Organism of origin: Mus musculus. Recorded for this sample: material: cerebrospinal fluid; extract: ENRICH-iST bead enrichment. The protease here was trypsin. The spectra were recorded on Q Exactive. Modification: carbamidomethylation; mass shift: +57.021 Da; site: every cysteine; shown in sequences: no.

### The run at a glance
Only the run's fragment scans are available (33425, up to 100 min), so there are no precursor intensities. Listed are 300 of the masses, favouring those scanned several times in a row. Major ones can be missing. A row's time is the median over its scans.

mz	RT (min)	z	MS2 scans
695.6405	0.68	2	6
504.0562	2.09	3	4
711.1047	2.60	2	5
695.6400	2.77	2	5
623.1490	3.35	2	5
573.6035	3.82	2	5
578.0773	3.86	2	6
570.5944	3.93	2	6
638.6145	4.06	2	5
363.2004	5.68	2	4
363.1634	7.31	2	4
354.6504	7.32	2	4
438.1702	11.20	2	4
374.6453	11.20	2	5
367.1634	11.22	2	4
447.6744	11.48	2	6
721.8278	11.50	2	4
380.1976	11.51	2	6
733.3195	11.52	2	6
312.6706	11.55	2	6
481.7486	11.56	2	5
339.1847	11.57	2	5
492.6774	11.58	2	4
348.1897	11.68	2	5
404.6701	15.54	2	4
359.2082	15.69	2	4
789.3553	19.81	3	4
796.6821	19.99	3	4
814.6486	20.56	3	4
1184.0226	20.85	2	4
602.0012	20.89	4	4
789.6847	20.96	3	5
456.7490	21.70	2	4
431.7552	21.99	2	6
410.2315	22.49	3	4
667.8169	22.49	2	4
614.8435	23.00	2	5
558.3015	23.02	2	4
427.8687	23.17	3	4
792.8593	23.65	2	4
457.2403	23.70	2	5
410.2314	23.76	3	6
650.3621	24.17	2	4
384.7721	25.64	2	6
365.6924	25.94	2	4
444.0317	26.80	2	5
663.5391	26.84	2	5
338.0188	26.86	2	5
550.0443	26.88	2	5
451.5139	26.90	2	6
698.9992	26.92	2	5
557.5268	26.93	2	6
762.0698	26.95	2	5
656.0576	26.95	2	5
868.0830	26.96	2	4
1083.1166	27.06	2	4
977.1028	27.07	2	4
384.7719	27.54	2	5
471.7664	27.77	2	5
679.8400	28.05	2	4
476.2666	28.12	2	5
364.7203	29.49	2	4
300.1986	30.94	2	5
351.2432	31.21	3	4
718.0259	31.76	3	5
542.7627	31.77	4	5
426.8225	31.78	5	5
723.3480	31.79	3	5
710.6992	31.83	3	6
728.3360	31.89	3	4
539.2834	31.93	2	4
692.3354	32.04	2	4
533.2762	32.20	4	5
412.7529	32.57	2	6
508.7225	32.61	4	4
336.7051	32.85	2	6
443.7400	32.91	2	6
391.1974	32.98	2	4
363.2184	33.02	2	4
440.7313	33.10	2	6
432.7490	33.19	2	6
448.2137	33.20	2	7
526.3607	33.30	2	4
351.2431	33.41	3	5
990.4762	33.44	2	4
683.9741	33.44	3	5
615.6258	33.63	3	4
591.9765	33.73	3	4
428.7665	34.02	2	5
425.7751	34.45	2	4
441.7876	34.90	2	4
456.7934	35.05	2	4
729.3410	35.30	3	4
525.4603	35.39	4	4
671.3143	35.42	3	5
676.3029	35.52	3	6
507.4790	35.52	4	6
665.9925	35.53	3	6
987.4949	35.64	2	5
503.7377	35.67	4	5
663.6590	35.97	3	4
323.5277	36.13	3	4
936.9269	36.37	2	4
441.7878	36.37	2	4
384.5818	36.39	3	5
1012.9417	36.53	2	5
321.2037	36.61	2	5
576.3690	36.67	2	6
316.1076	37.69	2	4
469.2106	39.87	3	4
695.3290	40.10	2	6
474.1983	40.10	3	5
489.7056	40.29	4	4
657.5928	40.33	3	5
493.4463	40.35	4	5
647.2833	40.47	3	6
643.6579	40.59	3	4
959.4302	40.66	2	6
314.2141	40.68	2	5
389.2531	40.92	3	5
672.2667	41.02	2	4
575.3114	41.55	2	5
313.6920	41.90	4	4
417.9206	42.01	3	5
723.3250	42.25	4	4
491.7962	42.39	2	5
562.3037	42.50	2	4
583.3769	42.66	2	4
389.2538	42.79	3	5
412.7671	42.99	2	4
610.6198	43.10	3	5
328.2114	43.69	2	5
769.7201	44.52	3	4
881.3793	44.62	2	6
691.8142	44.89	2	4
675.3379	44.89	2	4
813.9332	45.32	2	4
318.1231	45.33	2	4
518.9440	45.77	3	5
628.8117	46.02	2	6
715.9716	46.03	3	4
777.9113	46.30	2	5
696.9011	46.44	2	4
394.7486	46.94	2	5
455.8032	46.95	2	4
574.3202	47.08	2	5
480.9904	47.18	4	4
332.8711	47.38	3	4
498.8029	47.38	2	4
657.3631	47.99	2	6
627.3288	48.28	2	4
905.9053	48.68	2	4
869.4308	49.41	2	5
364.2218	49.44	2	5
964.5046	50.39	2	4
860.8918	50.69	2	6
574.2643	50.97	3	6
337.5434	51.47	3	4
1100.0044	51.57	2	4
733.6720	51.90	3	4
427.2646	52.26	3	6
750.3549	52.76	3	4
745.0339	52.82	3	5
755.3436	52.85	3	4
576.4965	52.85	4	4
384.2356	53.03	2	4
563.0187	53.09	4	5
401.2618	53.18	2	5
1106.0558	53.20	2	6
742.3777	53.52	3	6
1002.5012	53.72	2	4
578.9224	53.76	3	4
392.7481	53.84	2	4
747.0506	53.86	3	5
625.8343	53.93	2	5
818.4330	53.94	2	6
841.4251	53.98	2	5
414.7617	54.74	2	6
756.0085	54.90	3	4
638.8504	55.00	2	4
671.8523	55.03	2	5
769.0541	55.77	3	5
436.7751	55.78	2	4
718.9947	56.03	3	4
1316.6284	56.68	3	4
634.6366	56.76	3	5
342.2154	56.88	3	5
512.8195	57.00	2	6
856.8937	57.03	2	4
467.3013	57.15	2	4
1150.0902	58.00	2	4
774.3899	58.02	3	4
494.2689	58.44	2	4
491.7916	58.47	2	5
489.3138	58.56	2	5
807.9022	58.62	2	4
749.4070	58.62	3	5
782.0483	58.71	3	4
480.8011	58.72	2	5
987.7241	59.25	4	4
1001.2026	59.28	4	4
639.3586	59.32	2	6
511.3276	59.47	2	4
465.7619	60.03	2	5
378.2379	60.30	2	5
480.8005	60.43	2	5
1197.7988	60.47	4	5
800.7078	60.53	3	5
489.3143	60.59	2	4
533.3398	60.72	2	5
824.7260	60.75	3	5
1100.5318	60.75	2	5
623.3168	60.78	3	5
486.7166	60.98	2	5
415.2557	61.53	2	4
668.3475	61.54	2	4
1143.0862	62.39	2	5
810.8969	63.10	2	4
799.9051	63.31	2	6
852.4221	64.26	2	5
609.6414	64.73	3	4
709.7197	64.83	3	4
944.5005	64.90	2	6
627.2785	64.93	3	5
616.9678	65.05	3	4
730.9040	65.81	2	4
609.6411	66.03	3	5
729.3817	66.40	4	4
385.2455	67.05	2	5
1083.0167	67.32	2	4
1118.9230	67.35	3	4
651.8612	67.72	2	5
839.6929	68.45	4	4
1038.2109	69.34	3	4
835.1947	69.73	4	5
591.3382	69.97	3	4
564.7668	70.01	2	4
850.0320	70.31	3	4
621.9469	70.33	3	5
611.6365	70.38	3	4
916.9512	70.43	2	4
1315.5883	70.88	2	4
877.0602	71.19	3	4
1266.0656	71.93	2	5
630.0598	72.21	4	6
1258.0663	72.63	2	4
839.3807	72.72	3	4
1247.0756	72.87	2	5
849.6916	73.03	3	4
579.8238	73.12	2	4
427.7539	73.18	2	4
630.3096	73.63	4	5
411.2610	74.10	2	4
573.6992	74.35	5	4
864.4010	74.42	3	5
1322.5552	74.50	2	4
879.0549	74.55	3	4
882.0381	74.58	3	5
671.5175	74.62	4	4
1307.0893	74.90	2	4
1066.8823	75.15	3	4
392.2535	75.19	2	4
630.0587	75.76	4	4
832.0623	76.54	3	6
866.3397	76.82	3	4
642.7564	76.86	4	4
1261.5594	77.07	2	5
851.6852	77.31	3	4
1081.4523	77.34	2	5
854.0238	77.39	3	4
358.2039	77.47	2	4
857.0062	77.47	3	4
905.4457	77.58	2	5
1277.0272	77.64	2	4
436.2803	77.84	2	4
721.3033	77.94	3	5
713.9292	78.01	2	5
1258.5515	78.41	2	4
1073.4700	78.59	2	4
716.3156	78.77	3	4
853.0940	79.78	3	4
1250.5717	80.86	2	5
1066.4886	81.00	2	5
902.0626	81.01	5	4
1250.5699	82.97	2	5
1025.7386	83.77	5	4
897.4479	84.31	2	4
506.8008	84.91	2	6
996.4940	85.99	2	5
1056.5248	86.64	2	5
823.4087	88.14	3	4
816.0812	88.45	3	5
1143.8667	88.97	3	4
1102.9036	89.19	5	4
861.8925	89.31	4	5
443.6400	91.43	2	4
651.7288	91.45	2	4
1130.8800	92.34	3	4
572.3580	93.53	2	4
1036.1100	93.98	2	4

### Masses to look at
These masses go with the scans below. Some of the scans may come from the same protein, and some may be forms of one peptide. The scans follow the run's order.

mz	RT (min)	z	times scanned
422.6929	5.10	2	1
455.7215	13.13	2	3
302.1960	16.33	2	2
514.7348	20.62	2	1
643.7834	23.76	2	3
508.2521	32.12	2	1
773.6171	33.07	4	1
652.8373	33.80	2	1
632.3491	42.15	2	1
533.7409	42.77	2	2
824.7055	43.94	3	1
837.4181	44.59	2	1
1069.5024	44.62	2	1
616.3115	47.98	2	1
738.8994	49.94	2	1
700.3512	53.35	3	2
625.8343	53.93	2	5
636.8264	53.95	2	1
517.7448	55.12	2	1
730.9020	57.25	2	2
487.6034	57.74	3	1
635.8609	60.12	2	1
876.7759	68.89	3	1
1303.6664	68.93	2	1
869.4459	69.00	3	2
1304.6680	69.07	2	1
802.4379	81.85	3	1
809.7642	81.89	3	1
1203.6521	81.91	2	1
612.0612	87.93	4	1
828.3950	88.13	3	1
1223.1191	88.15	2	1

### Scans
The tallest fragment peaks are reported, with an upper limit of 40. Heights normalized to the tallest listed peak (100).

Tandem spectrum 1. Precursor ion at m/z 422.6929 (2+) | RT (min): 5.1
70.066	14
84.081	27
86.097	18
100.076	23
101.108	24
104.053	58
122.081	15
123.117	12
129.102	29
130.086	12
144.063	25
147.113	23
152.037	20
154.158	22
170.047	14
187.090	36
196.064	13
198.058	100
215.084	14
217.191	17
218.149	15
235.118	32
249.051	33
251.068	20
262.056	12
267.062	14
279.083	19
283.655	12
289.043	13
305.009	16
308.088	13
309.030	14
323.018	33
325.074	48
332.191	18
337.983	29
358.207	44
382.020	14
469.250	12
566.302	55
Potential peptides:
1. MM(+15.99)PHANK | medium, 65%
2. M(+15.99)MPHANK | very low, 30%
The doubt is over which residue is modified.
Source protein: Apolipoprotein A-IV (Apoa4, P06728)
Ion assignments, assuming the first:
147.113: y1 +K
332.191: y3 +AN
469.250: y4 +H
566.302: y5 +P
283.655: y5++
279.083: b2 +MM(+15.99)
129.102: y1-H2O
130.086: y1-NH3
215.084: b2-CH4SO
70.066: imm(P)
84.081: imm(K-NH3)
101.108: imm(K)
104.053: imm(M)

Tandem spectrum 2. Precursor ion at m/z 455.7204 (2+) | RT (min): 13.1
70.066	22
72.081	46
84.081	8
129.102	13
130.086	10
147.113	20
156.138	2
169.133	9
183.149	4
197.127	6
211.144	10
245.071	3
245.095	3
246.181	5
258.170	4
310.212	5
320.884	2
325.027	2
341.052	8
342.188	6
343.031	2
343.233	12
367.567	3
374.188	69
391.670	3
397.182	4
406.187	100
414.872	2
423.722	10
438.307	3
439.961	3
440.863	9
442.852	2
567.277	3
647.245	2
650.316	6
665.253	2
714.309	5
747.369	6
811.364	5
Potential peptides:
1. VPM(+15.99)M(+15.99)SSVK | high, 99%
Source protein: Plasma protease C1 inhibitor (Serping1, P97290)
Ion assignments:
147.113: y1 +K
246.181: y2 +V
567.277: y5 +M(+15.99)SS
714.309: y6 +M(+15.99)
811.364: y7 +P
406.187: y7++
197.127: b2 +VP
665.253: b6
129.102: y1-H2O
130.086: y1-NH3
650.316: y6-CH4SO
747.369: y7-CH4SO
374.188: y7-CH4SO++
397.182: y7-H2O++
647.245: b6-H2O
169.133: a2
423.722: precursor-CH4SO++
245.095: internal PM(+15.99)
70.066: imm(P)
72.081: imm(V)
84.081: imm(K-NH3)

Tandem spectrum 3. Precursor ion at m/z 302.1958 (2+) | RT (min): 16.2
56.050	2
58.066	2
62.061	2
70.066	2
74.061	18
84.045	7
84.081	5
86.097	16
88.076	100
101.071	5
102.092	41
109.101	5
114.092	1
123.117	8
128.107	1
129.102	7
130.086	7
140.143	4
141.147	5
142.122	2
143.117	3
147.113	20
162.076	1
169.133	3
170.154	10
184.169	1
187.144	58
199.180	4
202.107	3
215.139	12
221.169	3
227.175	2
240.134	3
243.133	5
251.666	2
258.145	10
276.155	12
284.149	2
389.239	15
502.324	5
Potential peptides: none found

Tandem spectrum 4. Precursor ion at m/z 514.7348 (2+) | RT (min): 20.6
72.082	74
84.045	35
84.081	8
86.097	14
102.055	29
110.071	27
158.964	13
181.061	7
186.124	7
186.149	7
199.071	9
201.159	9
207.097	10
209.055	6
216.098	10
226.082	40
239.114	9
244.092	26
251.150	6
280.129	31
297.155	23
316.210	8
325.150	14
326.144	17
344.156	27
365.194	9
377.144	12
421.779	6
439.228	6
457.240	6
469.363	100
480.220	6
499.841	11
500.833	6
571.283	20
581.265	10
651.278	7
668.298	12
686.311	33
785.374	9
Potential peptides:
1. ENVDNLHTS | high, 99%
Source protein: Apolipoprotein A-IV (Apoa4, P06728)
Ion assignments:
207.097: y2 +TS
344.156: y3 +H
457.240: y4 +L
571.283: y5 +N
686.311: y6 +D
785.374: y7 +V
244.092: b2 +EN
326.144: y3-H2O
439.228: y4-H2O
226.082: b2-H2O
325.150: b3-H2O
102.055: a1
216.098: a2
239.114: internal HT
251.150: internal LH
365.194: internal NLH
480.220: internal DNLH
72.082: imm(V)
84.045: imm(E-H2O)
86.097: imm(L/I)
110.071: imm(H)

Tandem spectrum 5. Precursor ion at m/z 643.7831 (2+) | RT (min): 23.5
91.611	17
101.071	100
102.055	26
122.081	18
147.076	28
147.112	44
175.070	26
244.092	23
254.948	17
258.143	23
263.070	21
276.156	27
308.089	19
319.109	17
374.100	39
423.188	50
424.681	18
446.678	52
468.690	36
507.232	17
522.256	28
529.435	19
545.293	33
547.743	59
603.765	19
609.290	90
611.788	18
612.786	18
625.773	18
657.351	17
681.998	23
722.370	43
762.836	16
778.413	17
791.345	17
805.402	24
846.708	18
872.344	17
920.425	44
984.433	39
Potential peptides:
1. SSQDM(+15.99)LSVM(+15.99)EK | high, 99%
Source protein: Plasma protease C1 inhibitor (Serping1, P97290)
Ion assignments:
147.112: y1 +K
276.156: y2 +E
423.188: y3 +M(+15.99)
522.256: y4 +V
609.290: y5 +S
722.370: y6 +L
984.433: y8 +DM(+15.99)
175.070: b2 +SS
258.143: y2-H2O
545.293: y5-CH4SO
547.743: y9-H2O++
147.076: a2
101.071: imm(Q)
102.055: imm(E)

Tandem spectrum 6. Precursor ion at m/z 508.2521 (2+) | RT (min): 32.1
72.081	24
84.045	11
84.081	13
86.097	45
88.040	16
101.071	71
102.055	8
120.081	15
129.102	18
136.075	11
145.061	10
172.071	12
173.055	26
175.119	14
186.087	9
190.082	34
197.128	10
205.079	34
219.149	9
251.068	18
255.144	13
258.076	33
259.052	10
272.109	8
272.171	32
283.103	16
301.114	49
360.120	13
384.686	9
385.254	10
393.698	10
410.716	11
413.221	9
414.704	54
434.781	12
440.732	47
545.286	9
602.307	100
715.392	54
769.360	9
Potential peptides:
1. DGQIGCLPR | high, 99%
Source protein: CCN family member 3 (Ccn3, Q64299)
Ion assignments:
175.119: y1 +R
272.171: y2 +P
385.254: y3 +L
545.286: y4 +C
602.307: y5 +G
715.392: y6 +I
173.055: b2 +DG
301.114: b3 +Q
255.144: y2-NH3
283.103: b3-H2O
88.040: a1
145.061: a2
186.087: internal GQ
84.045: imm(Q-NH3)
86.097: imm(L/I)
101.071: imm(Q)

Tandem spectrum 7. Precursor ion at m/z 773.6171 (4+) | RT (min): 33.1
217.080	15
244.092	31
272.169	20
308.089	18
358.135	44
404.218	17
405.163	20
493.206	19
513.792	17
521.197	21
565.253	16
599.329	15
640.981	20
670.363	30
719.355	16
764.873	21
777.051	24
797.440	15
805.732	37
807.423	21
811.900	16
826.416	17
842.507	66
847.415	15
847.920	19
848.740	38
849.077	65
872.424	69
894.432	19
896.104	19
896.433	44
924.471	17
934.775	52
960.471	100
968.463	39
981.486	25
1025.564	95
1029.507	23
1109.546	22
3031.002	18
Potential peptides:
1. TSTDAAESSALHPEAGGAGGLTQSSHAAQQPR selected as M+1 | fairly high, 90%
Source protein: Isoform 2 of Protein HEG homolog 1 (Heg1, E9Q7X6-2) (or a close relative)
Ion assignments:
272.169: y2 +PR
599.329: y5 +AQQ
670.363: y6 +A
807.423: y7 +H
404.218: y7++
981.486: y9 +SS
1109.546: y10 +Q
719.355: y14++
811.900: y17++ +GGA
847.415: y18++ +A
960.471: y20++ +PE
805.732: y25+++
848.740: y26+++ +E
872.424: y27+++ +A
896.104: y28+++ +A
405.163: b4
847.920: y18++ M+1
849.077: y26+++ M+1
896.433: y28+++ M+1

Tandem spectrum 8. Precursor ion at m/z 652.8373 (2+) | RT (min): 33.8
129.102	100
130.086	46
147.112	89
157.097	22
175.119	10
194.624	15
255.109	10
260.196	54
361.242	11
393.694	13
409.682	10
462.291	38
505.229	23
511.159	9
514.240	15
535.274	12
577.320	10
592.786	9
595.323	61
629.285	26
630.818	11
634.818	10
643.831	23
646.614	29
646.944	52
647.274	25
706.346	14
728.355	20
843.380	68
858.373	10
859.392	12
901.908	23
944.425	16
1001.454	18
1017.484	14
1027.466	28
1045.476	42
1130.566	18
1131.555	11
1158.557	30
Potential peptides:
1. DRDLEVDTTLK | high, 99%
Source protein: Collagen alpha-1(I) chain (Col1a1, P11087)
Ion assignments:
147.112: y1 +K
260.196: y2 +L
361.242: y3 +T
462.291: y4 +T
577.320: y5 +D
595.323: y10++
629.285: b5
728.355: b6 +V
843.380: b7 +D
944.425: b8 +T
1045.476: b9 +T
1158.557: b10 +L
129.102: y1-H2O
130.086: y1-NH3
255.109: b2-NH3
1027.466: b9-H2O
514.240: b9-H2O++
1017.484: a9
1130.566: a10
643.831: precursor-H2O++

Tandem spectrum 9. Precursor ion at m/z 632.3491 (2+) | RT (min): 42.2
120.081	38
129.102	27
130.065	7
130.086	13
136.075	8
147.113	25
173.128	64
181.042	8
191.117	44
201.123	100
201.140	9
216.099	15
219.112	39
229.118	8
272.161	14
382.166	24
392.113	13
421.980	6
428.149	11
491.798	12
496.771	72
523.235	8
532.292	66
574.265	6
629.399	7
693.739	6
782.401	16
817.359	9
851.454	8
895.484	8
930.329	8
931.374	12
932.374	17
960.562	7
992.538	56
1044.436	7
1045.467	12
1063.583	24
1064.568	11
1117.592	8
Potential peptides:
1. SLAPLTVGVQEK and a sodium ion in place of a proton (+21.982 Da), position not fixed by the fragments | low, 40%
Source protein: Apolipoprotein A-IV (Apoa4, P06728), if the peptide is right
Ion assignments:
147.113: y1 +K
782.401: y7
895.484: y8 +L
992.538: y9 +P
496.771: y9++
1063.583: y10 +A
532.292: y10++
201.123: b2 +SL
272.161: b3 +A
1117.592: b11
129.102: y1-H2O
130.086: y1-NH3
173.128: a2

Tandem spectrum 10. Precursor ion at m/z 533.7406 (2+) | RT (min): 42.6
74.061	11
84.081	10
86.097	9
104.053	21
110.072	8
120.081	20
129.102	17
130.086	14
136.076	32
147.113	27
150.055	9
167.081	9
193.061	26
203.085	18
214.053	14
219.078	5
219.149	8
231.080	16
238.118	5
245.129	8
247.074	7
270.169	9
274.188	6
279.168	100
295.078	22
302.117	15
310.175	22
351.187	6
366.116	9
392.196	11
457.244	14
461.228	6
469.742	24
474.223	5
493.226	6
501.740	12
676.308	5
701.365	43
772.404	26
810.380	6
Potential peptides:
1. M(+15.99)M(+15.99)APFFYK | high, 99%
Source protein: Plasma protease C1 inhibitor (Serping1, P97290)
Ion assignments:
147.113: y1 +K
310.175: y2 +Y
457.244: y3 +F
701.365: y5 +PF
351.187: y5++
772.404: y6 +A
295.078: b2 +M(+15.99)M(+15.99)
366.116: b3 +A
129.102: y1-H2O
130.086: y1-NH3
231.080: b2-CH4SO
302.117: b3-CH4SO
501.740: precursor-CH4SO++
392.196: internal PFF
84.081: imm(K-NH3)
104.053: imm(M)
120.081: imm(F)
136.076: imm(Y)

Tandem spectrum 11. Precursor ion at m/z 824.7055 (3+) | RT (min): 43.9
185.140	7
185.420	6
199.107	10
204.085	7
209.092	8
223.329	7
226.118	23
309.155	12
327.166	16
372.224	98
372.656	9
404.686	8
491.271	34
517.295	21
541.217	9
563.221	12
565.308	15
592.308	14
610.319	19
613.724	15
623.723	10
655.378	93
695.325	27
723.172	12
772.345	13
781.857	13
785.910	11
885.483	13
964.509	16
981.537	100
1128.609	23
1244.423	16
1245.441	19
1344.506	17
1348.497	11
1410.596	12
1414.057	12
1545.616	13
Potential peptides:
1. YCNMETGQTCVFPTQPSVPQK | fairly high, 90%
Source protein: Collagen alpha-1(I) chain (Col1a1, P11087)
Ion assignments:
372.224: y3 +PQK
655.378: y6 +PSV
981.537: y9 +PTQ
491.271: y9++
1128.609: y10 +F
1245.441: b10
1344.506: b11 +V
964.509: y9-NH3
199.107: internal PT
226.118: internal QP
309.155: internal PTQ-H2O
327.166: internal PTQ
610.319: internal PTQPSV

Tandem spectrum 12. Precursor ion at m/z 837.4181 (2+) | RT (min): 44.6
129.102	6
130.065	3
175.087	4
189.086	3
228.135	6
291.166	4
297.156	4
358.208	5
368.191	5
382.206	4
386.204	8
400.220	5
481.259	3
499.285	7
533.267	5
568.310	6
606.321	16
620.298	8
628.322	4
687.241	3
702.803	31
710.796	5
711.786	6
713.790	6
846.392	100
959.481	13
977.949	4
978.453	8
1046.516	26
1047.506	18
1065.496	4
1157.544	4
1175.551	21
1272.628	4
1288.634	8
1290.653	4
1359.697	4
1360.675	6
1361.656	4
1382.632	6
Potential peptides:
1. GVSAALESLPESPSSSR | high, 98%
Source protein: Isoform 2 of Protein HEG homolog 1 (Heg1, E9Q7X6-2) (or a close relative)
Ion assignments:
533.267: y5
620.298: y6 +S
846.392: y8 +PE
959.481: y9 +L
1046.516: y10 +S
1175.551: y11 +E
1288.634: y12 +L
386.204: b5
499.285: b6 +L
628.322: b7 +E
1157.544: y11-H2O
297.156: b4-H2O
368.191: b5-H2O
129.102: a2
358.208: a5

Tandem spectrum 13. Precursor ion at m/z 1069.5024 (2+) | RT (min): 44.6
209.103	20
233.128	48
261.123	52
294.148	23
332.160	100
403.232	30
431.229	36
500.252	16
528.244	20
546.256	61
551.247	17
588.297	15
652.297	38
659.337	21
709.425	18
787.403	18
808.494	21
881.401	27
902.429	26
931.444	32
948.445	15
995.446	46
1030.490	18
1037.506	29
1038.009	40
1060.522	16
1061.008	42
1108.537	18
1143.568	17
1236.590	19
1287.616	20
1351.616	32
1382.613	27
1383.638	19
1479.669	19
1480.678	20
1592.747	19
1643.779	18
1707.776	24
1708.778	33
Potential peptides:
1. PYAVDLQDQINTQTQEM(+15.99)K | high, 99%
Source protein: Apolipoprotein A-IV (Apoa4, P06728)
Ion assignments:
294.148: y2 +M(+15.99)K
551.247: y4 +QE
652.297: y5 +T
881.401: y7 +TQ
995.446: y8 +N
1108.537: y9 +I
1236.590: y10 +Q
1351.616: y11 +D
1479.669: y12 +Q
1592.747: y13 +L
1707.776: y14 +D
261.123: b2 +PY
332.160: b3 +A
431.229: b4 +V
546.256: b5 +D
659.337: b6 +L
787.403: b7 +Q
902.429: b8 +D
1030.490: b9 +Q
1143.568: b10 +I
588.297: y5-CH4SO
931.444: y8-CH4SO
1287.616: y11-CH4SO
1643.779: y14-CH4SO
528.244: b5-H2O
233.128: a2
403.232: a4
1037.506: precursor-CH4SO++
1061.008: precursor-NH3++
1038.009: precursor-CH4SO++ M+1
1480.678: y12 M+1
1708.778: y14 M+1

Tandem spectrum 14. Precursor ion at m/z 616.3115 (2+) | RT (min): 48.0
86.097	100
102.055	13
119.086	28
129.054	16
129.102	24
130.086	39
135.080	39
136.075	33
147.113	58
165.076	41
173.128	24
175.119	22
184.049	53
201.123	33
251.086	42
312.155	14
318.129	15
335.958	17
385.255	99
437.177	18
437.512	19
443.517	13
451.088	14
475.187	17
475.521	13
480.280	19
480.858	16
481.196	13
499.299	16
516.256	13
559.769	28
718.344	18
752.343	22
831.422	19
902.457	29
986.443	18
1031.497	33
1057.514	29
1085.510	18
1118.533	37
Potential peptides:
1. LSEALTDFSVK, carrying a sodium ion in place of a proton (+21.982 Da) at an undetermined site | fairly high, 90%
Source protein: Plasma protease C1 inhibitor (Serping1, P97290)
Ion assignments:
147.113: y1 +K
480.280: y4 +FSV
718.344: y6 +TD(+21.98)
831.422: y7 +L
902.457: y8 +A
1031.497: y9 +E
516.256: y9++
1118.533: y10 +S
559.769: y10++
201.123: b2 +LS
752.343: b7
986.443: b9 +FS
1085.510: b10 +V
129.102: y1-H2O
130.086: y1-NH3
312.155: b3-H2O
173.128: a2
1057.514: a10
86.097: imm(L/I)
102.055: imm(E)

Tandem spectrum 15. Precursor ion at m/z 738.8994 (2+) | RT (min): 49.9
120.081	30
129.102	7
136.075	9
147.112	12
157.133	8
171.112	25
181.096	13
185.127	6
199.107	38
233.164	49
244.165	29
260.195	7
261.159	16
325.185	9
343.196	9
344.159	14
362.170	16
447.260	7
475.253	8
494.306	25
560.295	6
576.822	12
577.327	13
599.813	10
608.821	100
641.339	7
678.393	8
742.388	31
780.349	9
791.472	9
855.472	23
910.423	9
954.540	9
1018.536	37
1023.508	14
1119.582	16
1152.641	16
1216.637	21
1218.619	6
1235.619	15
Potential peptides:
1. FLPTYLTM(+15.99)PHIK | high, 99%
Source protein: Plasma protease C1 inhibitor (Serping1, P97290)
Ion assignments:
147.112: y1 +K
260.195: y2 +I
494.306: y4 +PH
641.339: y5 +M(+15.99)
742.388: y6 +T
855.472: y7 +L
1018.536: y8 +Y
1119.582: y9 +T
560.295: y9++
1216.637: y10 +P
608.821: y10++
261.159: b2 +FL
129.102: y1-H2O
678.393: y6-CH4SO
791.472: y7-CH4SO
954.540: y8-CH4SO
1152.641: y10-CH4SO
576.822: y10-CH4SO++
599.813: y10-H2O++
233.164: a2
171.112: internal PT-CO
181.096: internal PT-H2O
199.107: internal PT
344.159: internal PTY-H2O
362.170: internal PTY
475.253: internal LPTY
120.081: imm(F)
136.075: imm(Y)
577.327: y10-CH4SO++ M+1
Likely also present: ALSAILDIEHGDPK/2 at m/z 739.90, with b2 185.127, y2 244.165, b4 343.196, y8 910.423, y9 1023.508, b12 1235.619

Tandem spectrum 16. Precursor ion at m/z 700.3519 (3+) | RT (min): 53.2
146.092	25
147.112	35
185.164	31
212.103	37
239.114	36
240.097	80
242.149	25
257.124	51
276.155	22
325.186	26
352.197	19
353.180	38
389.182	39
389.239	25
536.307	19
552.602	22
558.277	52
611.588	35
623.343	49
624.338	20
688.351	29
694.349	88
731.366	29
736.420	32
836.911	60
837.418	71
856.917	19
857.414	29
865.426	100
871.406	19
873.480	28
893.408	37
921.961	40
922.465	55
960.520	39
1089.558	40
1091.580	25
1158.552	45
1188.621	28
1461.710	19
Potential peptides:
1. QQLGPNSGEVESHLSFLEK | high, 99%
Source protein: Apolipoprotein A-IV (Apoa4, P06728)
Ion assignments:
147.112: y1 +K
276.155: y2 +E
389.239: y3 +L
536.307: y4 +F
623.343: y5 +S
736.420: y6 +L
873.480: y7 +H
960.520: y8 +S
1089.558: y9 +E
1188.621: y10 +V
1461.710: y13 +SGE
731.366: y13++
836.911: y15++ +PN
865.426: y16++ +G
921.961: y17++ +L
257.124: b2 +QQ
856.917: y16-NH3++
239.114: b2-H2O
240.097: b2-NH3
352.197: b3-H2O
353.180: b3-NH3
893.408: b9-H2O
694.349: precursor-H2O+++
212.103: internal PN
242.149: internal QL
837.418: y15++ M+1
857.414: y16-NH3++ M+1
922.465: y17++ M+1

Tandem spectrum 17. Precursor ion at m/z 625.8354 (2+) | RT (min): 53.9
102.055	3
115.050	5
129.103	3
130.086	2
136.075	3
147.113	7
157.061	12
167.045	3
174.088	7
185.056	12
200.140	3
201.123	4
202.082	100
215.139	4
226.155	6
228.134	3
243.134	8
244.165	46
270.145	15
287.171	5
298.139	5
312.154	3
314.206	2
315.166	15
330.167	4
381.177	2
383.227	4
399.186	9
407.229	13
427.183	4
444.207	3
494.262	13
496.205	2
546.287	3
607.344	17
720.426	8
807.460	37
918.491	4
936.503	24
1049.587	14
Potential peptides:
1. SNLESILSYPK | high, 99%
Source protein: Plasma protease C1 inhibitor (Serping1, P97290)
Ion assignments:
147.113: y1 +K
244.165: y2 +P
407.229: y3 +Y
494.262: y4 +S
607.344: y5 +L
720.426: y6 +I
807.460: y7 +S
936.503: y8 +E
1049.587: y9 +L
202.082: b2 +SN
315.166: b3 +L
444.207: b4 +E
129.103: y1-H2O
130.086: y1-NH3
226.155: y2-H2O
918.491: y8-H2O
185.056: b2-NH3
298.139: b3-NH3
427.183: b4-NH3
174.088: a2
287.171: a3
200.140: internal NL-CO
201.123: internal SI
215.139: internal LE-CO
228.134: internal NL
243.134: internal LE
312.154: internal LES-H2O
314.206: internal SIL
330.167: internal LES
102.055: imm(E)
136.075: imm(Y)

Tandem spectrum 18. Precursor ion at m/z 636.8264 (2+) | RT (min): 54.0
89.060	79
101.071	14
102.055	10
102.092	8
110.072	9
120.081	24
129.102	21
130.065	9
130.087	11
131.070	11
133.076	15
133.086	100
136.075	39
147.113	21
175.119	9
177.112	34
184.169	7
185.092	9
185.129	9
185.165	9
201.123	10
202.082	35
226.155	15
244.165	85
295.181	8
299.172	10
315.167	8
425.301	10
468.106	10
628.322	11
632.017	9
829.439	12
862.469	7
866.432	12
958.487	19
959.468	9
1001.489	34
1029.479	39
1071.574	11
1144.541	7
Compared with scan 17, this peptide measures about 21.98 Da heavier. Shared peaks include scan 17's b2, b3, y1 and y2. Moved by the same mass: that scan's y8 to 958.487, y9 to 1071.574.
Potential peptides:
1. SNLESILSYPK + a sodium ion in place of a proton (+21.982 Da) (site open) | fairly high, 90%
Source protein: Plasma protease C1 inhibitor (Serping1, P97290)
Ion assignments:
147.113: y1 +K
244.165: y2 +P
958.487: y8
1071.574: y9 +L
202.082: b2 +SN
315.167: b3 +L
866.432: b8
1029.479: b9 +Y
129.102: y1-H2O
130.087: y1-NH3
226.155: y2-H2O
1001.489: a9
628.322: precursor-NH3++
136.075: imm(Y)

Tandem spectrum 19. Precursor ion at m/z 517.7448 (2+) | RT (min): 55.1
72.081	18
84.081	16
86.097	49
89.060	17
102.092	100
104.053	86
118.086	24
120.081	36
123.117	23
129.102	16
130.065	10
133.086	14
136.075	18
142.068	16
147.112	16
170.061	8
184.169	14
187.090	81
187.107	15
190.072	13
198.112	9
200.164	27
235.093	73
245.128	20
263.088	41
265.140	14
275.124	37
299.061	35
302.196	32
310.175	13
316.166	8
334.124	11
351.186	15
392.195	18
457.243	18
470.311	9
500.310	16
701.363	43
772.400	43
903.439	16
Relative to scan 10, the neutral mass is about 31.99 Da lighter. Recurring here: that scan's y1, y2, y3, y5, y5++ and y6. Shifted by that mass: that scan's b2 to 263.088, b3 to 334.124.
Potential peptides:
1. MMAPFFYK | high, 99%
Source protein: Plasma protease C1 inhibitor (Serping1, P97290)
Ion assignments:
147.112: y1 +K
310.175: y2 +Y
457.243: y3 +F
701.363: y5 +PF
351.186: y5++
772.400: y6 +A
903.439: y7 +M
263.088: b2 +MM
334.124: b3 +A
129.102: y1-H2O
235.093: a2
316.166: internal APF
392.195: internal PFF
84.081: imm(K-NH3)
104.053: imm(M)
120.081: imm(F)
136.075: imm(Y)

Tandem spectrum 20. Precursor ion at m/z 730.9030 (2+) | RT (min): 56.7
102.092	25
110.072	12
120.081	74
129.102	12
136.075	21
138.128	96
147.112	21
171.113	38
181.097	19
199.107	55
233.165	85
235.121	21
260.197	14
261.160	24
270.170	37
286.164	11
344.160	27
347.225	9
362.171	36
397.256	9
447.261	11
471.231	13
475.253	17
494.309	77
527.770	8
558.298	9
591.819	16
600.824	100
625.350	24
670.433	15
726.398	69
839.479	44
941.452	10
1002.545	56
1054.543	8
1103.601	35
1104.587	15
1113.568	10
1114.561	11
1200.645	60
Compared with scan 15, this peptide measures about 15.99 Da lighter. Shared peaks include that scan's b2, y1, y2 and y4. Moved by the same mass: that scan's y5 to 625.350, y6 to 726.398, y7 to 839.479, y8 to 1002.545, y9 to 1103.601.
Potential peptides:
1. FLPTYLTMPHIK | high, 99%
Source protein: Plasma protease C1 inhibitor (Serping1, P97290)
Ion assignments:
147.112: y1 +K
260.197: y2 +I
397.256: y3 +H
494.309: y4 +P
625.350: y5 +M
726.398: y6 +T
839.479: y7 +L
1002.545: y8 +Y
1103.601: y9 +T
1200.645: y10 +P
600.824: y10++
261.160: b2 +FL
129.102: y1-H2O
591.819: y10-H2O++
233.165: a2
171.113: internal PT-CO
181.097: internal PT-H2O
199.107: internal PT
344.160: internal PTY-H2O
362.171: internal PTY
475.253: internal LPTY
110.072: imm(H)
120.081: imm(F)
136.075: imm(Y)

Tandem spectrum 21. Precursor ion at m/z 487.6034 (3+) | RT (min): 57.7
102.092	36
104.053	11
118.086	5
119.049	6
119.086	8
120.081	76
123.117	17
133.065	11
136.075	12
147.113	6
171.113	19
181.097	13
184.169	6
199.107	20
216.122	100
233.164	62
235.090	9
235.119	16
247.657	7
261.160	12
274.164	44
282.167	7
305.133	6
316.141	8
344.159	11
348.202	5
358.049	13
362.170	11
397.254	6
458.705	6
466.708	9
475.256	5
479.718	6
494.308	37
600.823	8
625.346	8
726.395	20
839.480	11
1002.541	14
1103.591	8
Same neutral mass as scan 20, at another charge. Shared peaks include that scan's y3, y4, y5, y6, y7, y8, y9 and y10++.
Potential peptides:
1. FLPTYLTMPHIK | high, 99%
Source protein: Plasma protease C1 inhibitor (Serping1, P97290)
Ion assignments:
147.113: y1 +K
397.254: y3 +HI
494.308: y4 +P
247.657: y4++
625.346: y5 +M
726.395: y6 +T
839.480: y7 +L
1002.541: y8 +Y
1103.591: y9 +T
600.823: y10++ +P
261.160: b2 +FL
233.164: a2
171.113: internal PT-CO
181.097: internal PT-H2O
199.107: internal PT
235.119: internal PH
344.159: internal PTY-H2O
348.202: internal PHI
362.170: internal PTY
475.256: internal LPTY
104.053: imm(M)
120.081: imm(F)
136.075: imm(Y)

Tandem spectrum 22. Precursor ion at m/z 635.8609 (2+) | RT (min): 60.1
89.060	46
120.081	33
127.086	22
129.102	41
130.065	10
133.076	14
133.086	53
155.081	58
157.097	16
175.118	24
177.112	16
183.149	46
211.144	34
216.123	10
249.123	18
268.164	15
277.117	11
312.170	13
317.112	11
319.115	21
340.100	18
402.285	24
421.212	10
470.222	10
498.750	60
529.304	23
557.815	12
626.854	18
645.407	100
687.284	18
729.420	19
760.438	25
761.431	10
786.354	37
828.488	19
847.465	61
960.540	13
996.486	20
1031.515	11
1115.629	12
Potential peptides:
1. GVGPLSDPILFR | high, 99%
Source protein: Netrin receptor DCC (Dcc, P70211)
Ion assignments:
175.118: y1 +R
645.407: y5
760.438: y6 +D
847.465: y7 +S
960.540: y8 +L
529.304: y9++ +P
557.815: y10++ +G
157.097: b2 +GV
129.102: a2
626.854: precursor-H2O++
268.164: internal GPL
120.081: imm(F)

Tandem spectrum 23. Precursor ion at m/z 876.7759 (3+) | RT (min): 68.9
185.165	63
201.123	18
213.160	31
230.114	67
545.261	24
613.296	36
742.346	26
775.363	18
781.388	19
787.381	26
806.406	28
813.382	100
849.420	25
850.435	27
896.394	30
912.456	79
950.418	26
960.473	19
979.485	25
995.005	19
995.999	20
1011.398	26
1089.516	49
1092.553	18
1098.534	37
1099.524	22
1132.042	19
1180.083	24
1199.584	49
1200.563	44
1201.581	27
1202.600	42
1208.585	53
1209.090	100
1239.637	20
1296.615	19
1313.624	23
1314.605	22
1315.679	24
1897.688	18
Potential peptides:
1. VLGPDSAANLELINTWVAENTNHK with a sodium ion in place of a proton (+21.982 Da) (unlocalised) | fairly high, 90%
Source protein: Plasma protease C1 inhibitor (Serping1, P97290)
Ion assignments:
613.296: y5
742.346: y6 +E
813.382: y7 +A
912.456: y8 +V
1098.534: y9 +W
1199.584: y10 +T
1313.624: y11 +N
995.005: y17++
1180.083: y21++
1208.585: y22++ +G
213.160: b2 +VL
1089.516: b11
1202.600: b12 +L
1315.679: b13 +I
1296.615: y11-NH3
185.165: a2
230.114: internal SAA
1209.090: y22++ M+1

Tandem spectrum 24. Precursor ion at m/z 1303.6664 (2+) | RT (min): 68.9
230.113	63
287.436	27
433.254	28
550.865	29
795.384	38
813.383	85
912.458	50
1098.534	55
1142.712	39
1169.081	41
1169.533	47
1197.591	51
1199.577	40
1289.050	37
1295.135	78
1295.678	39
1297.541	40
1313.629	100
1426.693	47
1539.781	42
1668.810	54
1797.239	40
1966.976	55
Against scan 23, the neutral mass is about 21.99 Da lighter. Shared peaks include that scan's y7, y8, y9, y10 and y11. Moved by the same mass, divided by the ion's charge: scan 23's y21++ to 1169.081, y22++ to 1197.591.
Potential peptides:
1. VLGPDSAANLELINTWVAENTNHK | fairly high, 90%
Source protein: Plasma protease C1 inhibitor (Serping1, P97290)
Ion assignments:
813.383: y7
912.458: y8 +V
1098.534: y9 +W
1199.577: y10 +T
1313.629: y11 +N
1426.693: y12 +I
1539.781: y13 +L
1668.810: y14 +E
1966.976: y17 +ANL
1169.081: y21++
1197.591: y22++ +G
795.384: y7-H2O
1295.135: precursor-NH3++
230.113: internal SAA

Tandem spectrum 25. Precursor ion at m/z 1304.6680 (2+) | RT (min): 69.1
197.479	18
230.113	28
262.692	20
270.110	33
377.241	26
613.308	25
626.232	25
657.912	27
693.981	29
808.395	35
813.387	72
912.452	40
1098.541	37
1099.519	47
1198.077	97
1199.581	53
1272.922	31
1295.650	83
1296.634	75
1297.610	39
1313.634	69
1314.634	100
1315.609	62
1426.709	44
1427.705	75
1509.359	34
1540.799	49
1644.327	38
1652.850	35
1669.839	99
Potential peptides:
1. VLGPDSAANLELINTWVAENTNHK selected as M+2 | medium, 80%
2. VLGPDSAAN(+0.98)LELINTWVAENTNHK selected as M+1 | very low, 5%
Deamidation and a 13C precursor both add about 1 Da.
Source protein: Plasma protease C1 inhibitor (Serping1, P97290)
Ion assignments, assuming the first:
613.308: y5
813.387: y7 +AE
912.452: y8 +V
1098.541: y9 +W
1199.581: y10 +T
1313.634: y11 +N
1426.709: y12 +I
808.395: b9-NH3
230.113: internal SAA
270.110: internal GPD
1314.634: y11 M+1
1427.705: y12 M+1

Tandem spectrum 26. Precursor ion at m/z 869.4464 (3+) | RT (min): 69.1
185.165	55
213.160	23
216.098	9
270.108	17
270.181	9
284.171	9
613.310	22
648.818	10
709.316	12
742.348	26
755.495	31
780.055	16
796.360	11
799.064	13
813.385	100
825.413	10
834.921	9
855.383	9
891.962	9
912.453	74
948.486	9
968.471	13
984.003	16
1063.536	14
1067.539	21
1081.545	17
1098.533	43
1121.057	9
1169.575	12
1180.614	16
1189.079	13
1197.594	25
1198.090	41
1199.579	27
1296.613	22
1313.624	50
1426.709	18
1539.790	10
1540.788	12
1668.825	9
The same neutral mass as scan 24, in a different charge state and at about the same time. Recurring here: scan 24's y8, y9, y10, y11, y12, y13, y14 and y22++.
Potential peptides:
1. VLGPDSAANLELINTWVAENTNHK | high, 99%
Source protein: Plasma protease C1 inhibitor (Serping1, P97290)
Ion assignments:
284.171: y2 +HK
613.310: y5 +NTN
742.348: y6 +E
813.385: y7 +A
912.453: y8 +V
1098.533: y9 +W
1199.579: y10 +T
1313.624: y11 +N
1426.709: y12 +I
1539.790: y13 +L
1668.825: y14 +E
834.921: y14++
948.486: y16++ +NL
984.003: y17++ +A
1197.594: y22++
213.160: b2 +VL
270.181: b3 +G
825.413: b9
1067.539: b11 +LE
1180.614: b12 +L
796.360: y7-NH3
1189.079: y22-NH3++
185.165: a2
216.098: internal NT
270.108: internal GPD
1198.090: y22++ M+1
1540.788: y13 M+1

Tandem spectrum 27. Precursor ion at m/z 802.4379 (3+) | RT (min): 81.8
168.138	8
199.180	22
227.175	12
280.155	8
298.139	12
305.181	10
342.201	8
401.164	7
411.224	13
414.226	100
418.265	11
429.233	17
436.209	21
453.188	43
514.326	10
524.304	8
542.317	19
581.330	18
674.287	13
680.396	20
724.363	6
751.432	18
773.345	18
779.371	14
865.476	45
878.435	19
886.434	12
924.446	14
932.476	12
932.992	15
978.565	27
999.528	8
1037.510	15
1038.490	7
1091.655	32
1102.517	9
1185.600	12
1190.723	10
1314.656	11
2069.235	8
Potential peptides:
1. LLDSLPSDTCLVLLNAVYLSAK | high, 99%
Source protein: Plasma protease C1 inhibitor (Serping1, P97290)
Ion assignments:
305.181: y3 +SAK
418.265: y4 +L
581.330: y5 +Y
680.396: y6 +V
751.432: y7 +A
865.476: y8 +N
978.565: y9 +L
1091.655: y10 +L
1190.723: y11 +V
227.175: b2 +LL
342.201: b3 +D
429.233: b4 +S
542.317: b5 +L
1102.517: b10
1314.656: b12 +LV
411.224: b4-H2O
524.304: b5-H2O
199.180: a2
514.326: a5
401.164: internal PSDT

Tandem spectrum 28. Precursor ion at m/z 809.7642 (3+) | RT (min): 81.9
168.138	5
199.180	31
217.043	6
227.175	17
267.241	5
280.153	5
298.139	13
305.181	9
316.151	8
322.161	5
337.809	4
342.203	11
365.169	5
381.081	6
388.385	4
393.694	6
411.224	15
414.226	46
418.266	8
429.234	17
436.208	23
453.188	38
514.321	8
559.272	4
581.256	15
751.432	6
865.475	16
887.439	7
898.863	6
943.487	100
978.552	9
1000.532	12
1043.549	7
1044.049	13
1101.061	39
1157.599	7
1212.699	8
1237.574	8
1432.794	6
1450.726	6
Compared with scan 27, this peptide measures about 21.98 Da heavier. Shared peaks include that scan's b2, b3, b4, y3, y4, y7, y8 and y9.
Potential peptides:
1. LLDSLPSDTCLVLLNAVYLSAK and a sodium ion in place of a proton (+21.982 Da), position not fixed by the fragments | fairly high, 90%
Source protein: Plasma protease C1 inhibitor (Serping1, P97290)
Ion assignments:
305.181: y3 +SAK
418.266: y4 +L
751.432: y7 +AVY
865.475: y8 +N
978.552: y9 +L
943.487: y17++
1043.549: y19++ +SL
1101.061: y20++ +D
1157.599: y21++ +L
227.175: b2 +LL
342.203: b3 +D
429.234: b4 +S
1237.574: b11
411.224: b4-H2O
199.180: a2
298.139: internal LDS-H2O
316.151: internal LDS
1044.049: y19++ M+1

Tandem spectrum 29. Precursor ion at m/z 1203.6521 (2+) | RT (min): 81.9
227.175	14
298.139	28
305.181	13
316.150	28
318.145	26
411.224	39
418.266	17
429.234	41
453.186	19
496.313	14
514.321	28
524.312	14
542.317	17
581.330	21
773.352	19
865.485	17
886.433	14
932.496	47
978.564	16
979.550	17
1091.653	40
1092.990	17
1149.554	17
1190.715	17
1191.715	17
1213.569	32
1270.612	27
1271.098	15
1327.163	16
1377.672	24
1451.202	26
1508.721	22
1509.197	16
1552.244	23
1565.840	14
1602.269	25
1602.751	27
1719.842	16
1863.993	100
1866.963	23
Potential peptides:
1. LLDSLPSDTCLVLLNAVYLSAK selected as M+1 | fairly high, 90%
Source protein: Plasma protease C1 inhibitor (Serping1, P97290)
Ion assignments:
305.181: y3 +SAK
418.266: y4 +L
581.330: y5 +Y
865.485: y8 +NAV
978.564: y9 +L
1091.653: y10 +L
1190.715: y11 +V
1863.993: y17
932.496: y17++
227.175: b2 +LL
429.234: b4 +DS
542.317: b5 +L
411.224: b4-H2O
524.312: b5-H2O
514.321: a5
298.139: internal LDS-H2O
316.150: internal LDS
1191.715: y11 M+1

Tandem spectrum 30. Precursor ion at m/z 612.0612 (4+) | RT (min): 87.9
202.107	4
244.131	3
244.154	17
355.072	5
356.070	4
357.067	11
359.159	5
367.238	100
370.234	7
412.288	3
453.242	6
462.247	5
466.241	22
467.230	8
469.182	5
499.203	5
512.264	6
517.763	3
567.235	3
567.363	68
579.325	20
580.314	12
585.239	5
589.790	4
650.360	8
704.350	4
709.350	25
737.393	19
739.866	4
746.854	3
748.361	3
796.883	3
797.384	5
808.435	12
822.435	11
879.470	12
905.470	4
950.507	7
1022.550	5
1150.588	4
Potential peptides:
1. HETVLELTESGVEAAAASAISFGR | high, 99%
Source protein: Plasma protease C1 inhibitor (Serping1, P97290)
Ion assignments:
466.241: y4
579.325: y5 +I
650.360: y6 +A
737.393: y7 +S
808.435: y8 +A
879.470: y9 +A
950.507: y10 +A
1150.588: y12 +EA
467.230: b4
580.314: b5 +L
709.350: b6 +E
822.435: b7 +L
462.247: b8++ +T
748.361: b14++
905.470: b8-H2O
453.242: b8-H2O++
517.763: b9-H2O++
589.790: b11-H2O++
244.131: internal SGV

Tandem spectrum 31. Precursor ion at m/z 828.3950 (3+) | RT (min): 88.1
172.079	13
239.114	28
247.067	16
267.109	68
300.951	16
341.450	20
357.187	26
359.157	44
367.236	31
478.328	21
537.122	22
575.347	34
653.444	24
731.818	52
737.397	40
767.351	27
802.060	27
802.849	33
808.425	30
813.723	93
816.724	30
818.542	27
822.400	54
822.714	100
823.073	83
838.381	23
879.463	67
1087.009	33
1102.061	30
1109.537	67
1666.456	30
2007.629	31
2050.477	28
Potential peptides:
1. HETVLELTESGVEAAAASAISFGR plus a calcium ion in place of two protons (+37.947 Da), site not determined | low, 40%
Source protein: Plasma protease C1 inhibitor (Serping1, P97290), if the peptide is right
Ion assignments:
737.397: y7
808.425: y8 +A
879.463: y9 +A
267.109: b2 +HE
731.818: b13++
767.351: b14++ +A
802.849: b15++ +A
838.381: b16++ +A
239.114: a2
822.400: precursor-H2O+++
822.714: precursor-NH3+++

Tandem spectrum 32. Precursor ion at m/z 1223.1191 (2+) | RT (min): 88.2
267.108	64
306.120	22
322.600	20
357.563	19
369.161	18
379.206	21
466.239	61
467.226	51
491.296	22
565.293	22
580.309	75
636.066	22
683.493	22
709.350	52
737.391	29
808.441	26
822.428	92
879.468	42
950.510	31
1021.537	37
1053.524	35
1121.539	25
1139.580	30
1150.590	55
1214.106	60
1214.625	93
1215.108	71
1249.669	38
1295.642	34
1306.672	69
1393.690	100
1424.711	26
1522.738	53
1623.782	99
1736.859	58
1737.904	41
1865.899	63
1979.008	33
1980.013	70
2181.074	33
Same neutral mass as scan 30, in a different charge state and at about the same time. Shared peaks include scan 30's b6, b7, y4, y7, y8, y9, y10 and y12.
Potential peptides:
1. HETVLELTESGVEAAAASAISFGR | high, 99%
Source protein: Plasma protease C1 inhibitor (Serping1, P97290)
Ion assignments:
379.206: y3 +FGR
466.239: y4 +S
737.391: y7 +SAI
808.441: y8 +A
879.468: y9 +A
950.510: y10 +A
1021.537: y11 +A
1150.590: y12 +E
1249.669: y13 +V
1306.672: y14 +G
1393.690: y15 +S
1522.738: y16 +E
1623.782: y17 +T
1736.859: y18 +L
1865.899: y19 +E
1979.008: y20 +L
267.108: b2 +HE
467.226: b4 +TV
580.309: b5 +L
709.350: b6 +E
822.428: b7 +L
1139.580: b10 +TES
1295.642: b12 +GV
1424.711: b13 +E
1980.013: b20
1121.539: b10-H2O
1214.106: precursor-H2O++
1214.625: precursor-NH3++

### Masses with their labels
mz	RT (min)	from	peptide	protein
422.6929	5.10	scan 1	MM(+15.99)PHANK (site uncertain)	Apoa4
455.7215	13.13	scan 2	VPM(+15.99)M(+15.99)SSVK	Serping1
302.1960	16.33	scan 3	unassigned	-
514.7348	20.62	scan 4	ENVDNLHTS	Apoa4
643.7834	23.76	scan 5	SSQDM(+15.99)LSVM(+15.99)EK	Serping1
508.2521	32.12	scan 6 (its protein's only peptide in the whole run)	DGQIGCLPR	Ccn3 (rests on one peptide)
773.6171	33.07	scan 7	TSTDAAESSALHPEAGGAGGLTQSSHAAQQPR selected as M+1	Heg1 (or a close relative)
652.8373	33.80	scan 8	DRDLEVDTTLK	Col1a1
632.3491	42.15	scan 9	SLAPLTVGVQEK with a sodium ion in place of a proton (+21.982 Da) (unlocalised) (only a guess)	Apoa4, if the peptide is right
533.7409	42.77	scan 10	M(+15.99)M(+15.99)APFFYK	Serping1
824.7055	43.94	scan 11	YCNMETGQTCVFPTQPSVPQK	Col1a1
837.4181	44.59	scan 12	GVSAALESLPESPSSSR	Heg1 (or a close relative)
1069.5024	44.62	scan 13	PYAVDLQDQINTQTQEM(+15.99)K	Apoa4
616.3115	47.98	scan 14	LSEALTDFSVK, carrying a sodium ion in place of a proton (+21.982 Da) at an undetermined site	Serping1
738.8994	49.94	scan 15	FLPTYLTM(+15.99)PHIK	Serping1
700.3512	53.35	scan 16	QQLGPNSGEVESHLSFLEK	Apoa4
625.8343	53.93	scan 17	SNLESILSYPK	Serping1
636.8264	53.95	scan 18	SNLESILSYPK with a sodium ion in place of a proton (+21.982 Da); the site is not settled	Serping1
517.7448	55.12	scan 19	MMAPFFYK	Serping1
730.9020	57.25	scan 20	FLPTYLTMPHIK	Serping1
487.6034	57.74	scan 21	FLPTYLTMPHIK	Serping1
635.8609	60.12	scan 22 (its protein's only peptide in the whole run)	GVGPLSDPILFR	Dcc (rests on one peptide)
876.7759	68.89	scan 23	VLGPDSAANLELINTWVAENTNHK and a sodium ion in place of a proton (+21.982 Da), position not fixed by the fragments	Serping1
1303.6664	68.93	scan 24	VLGPDSAANLELINTWVAENTNHK	Serping1
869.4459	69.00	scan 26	VLGPDSAANLELINTWVAENTNHK	Serping1
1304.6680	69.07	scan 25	VLGPDSAANLELINTWVAENTNHK selected as M+2 (uncertain)	Serping1
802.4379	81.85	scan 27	LLDSLPSDTCLVLLNAVYLSAK	Serping1
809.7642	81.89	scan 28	LLDSLPSDTCLVLLNAVYLSAK with a sodium ion in place of a proton (+21.982 Da) (unlocalised)	Serping1
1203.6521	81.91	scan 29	LLDSLPSDTCLVLLNAVYLSAK selected as M+1	Serping1
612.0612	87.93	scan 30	HETVLELTESGVEAAAASAISFGR	Serping1
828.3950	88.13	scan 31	HETVLELTESGVEAAAASAISFGR and a calcium ion in place of two protons (+37.947 Da), position not fixed by the fragments (only a guess)	Serping1, if the peptide is right
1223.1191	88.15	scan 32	HETVLELTESGVEAAAASAISFGR	Serping1

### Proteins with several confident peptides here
- Scans 1, 4, 13 and 16: 4 peptides of Apolipoprotein A-IV (Apoa4, P06728). These scans cover residues 113-119, 137-154, 170-178 and 327-345 of its 395 residues. Scan 9 may belong here too.
- Scans 2, 5, 10, 14, 15, 17, 18, 19, 20, 21, 23, 24, 25, 26, 27, 28, 29, 30 and 32: 9 peptides of Plasma protease C1 inhibitor (Serping1, P97290). These scans cover residues 147-157, 196-206, 255-278, 282-303, 313-320, 326-333, 395-406, 409-419 and 447-470 of its 504 residues. Scan 31 may belong here too.
- Scans 7 and 12: 2 peptides of Isoform 2 of Protein HEG homolog 1 (Heg1, E9Q7X6-2). These scans cover residues 78-94 and 342-373 of its 1240 residues. Each could also come from a close relative.
- Scans 8 and 11: 2 peptides of Collagen alpha-1(I) chain (Col1a1, P11087). These scans cover residues 1215-1225 and 1279-1299 of its 1453 residues.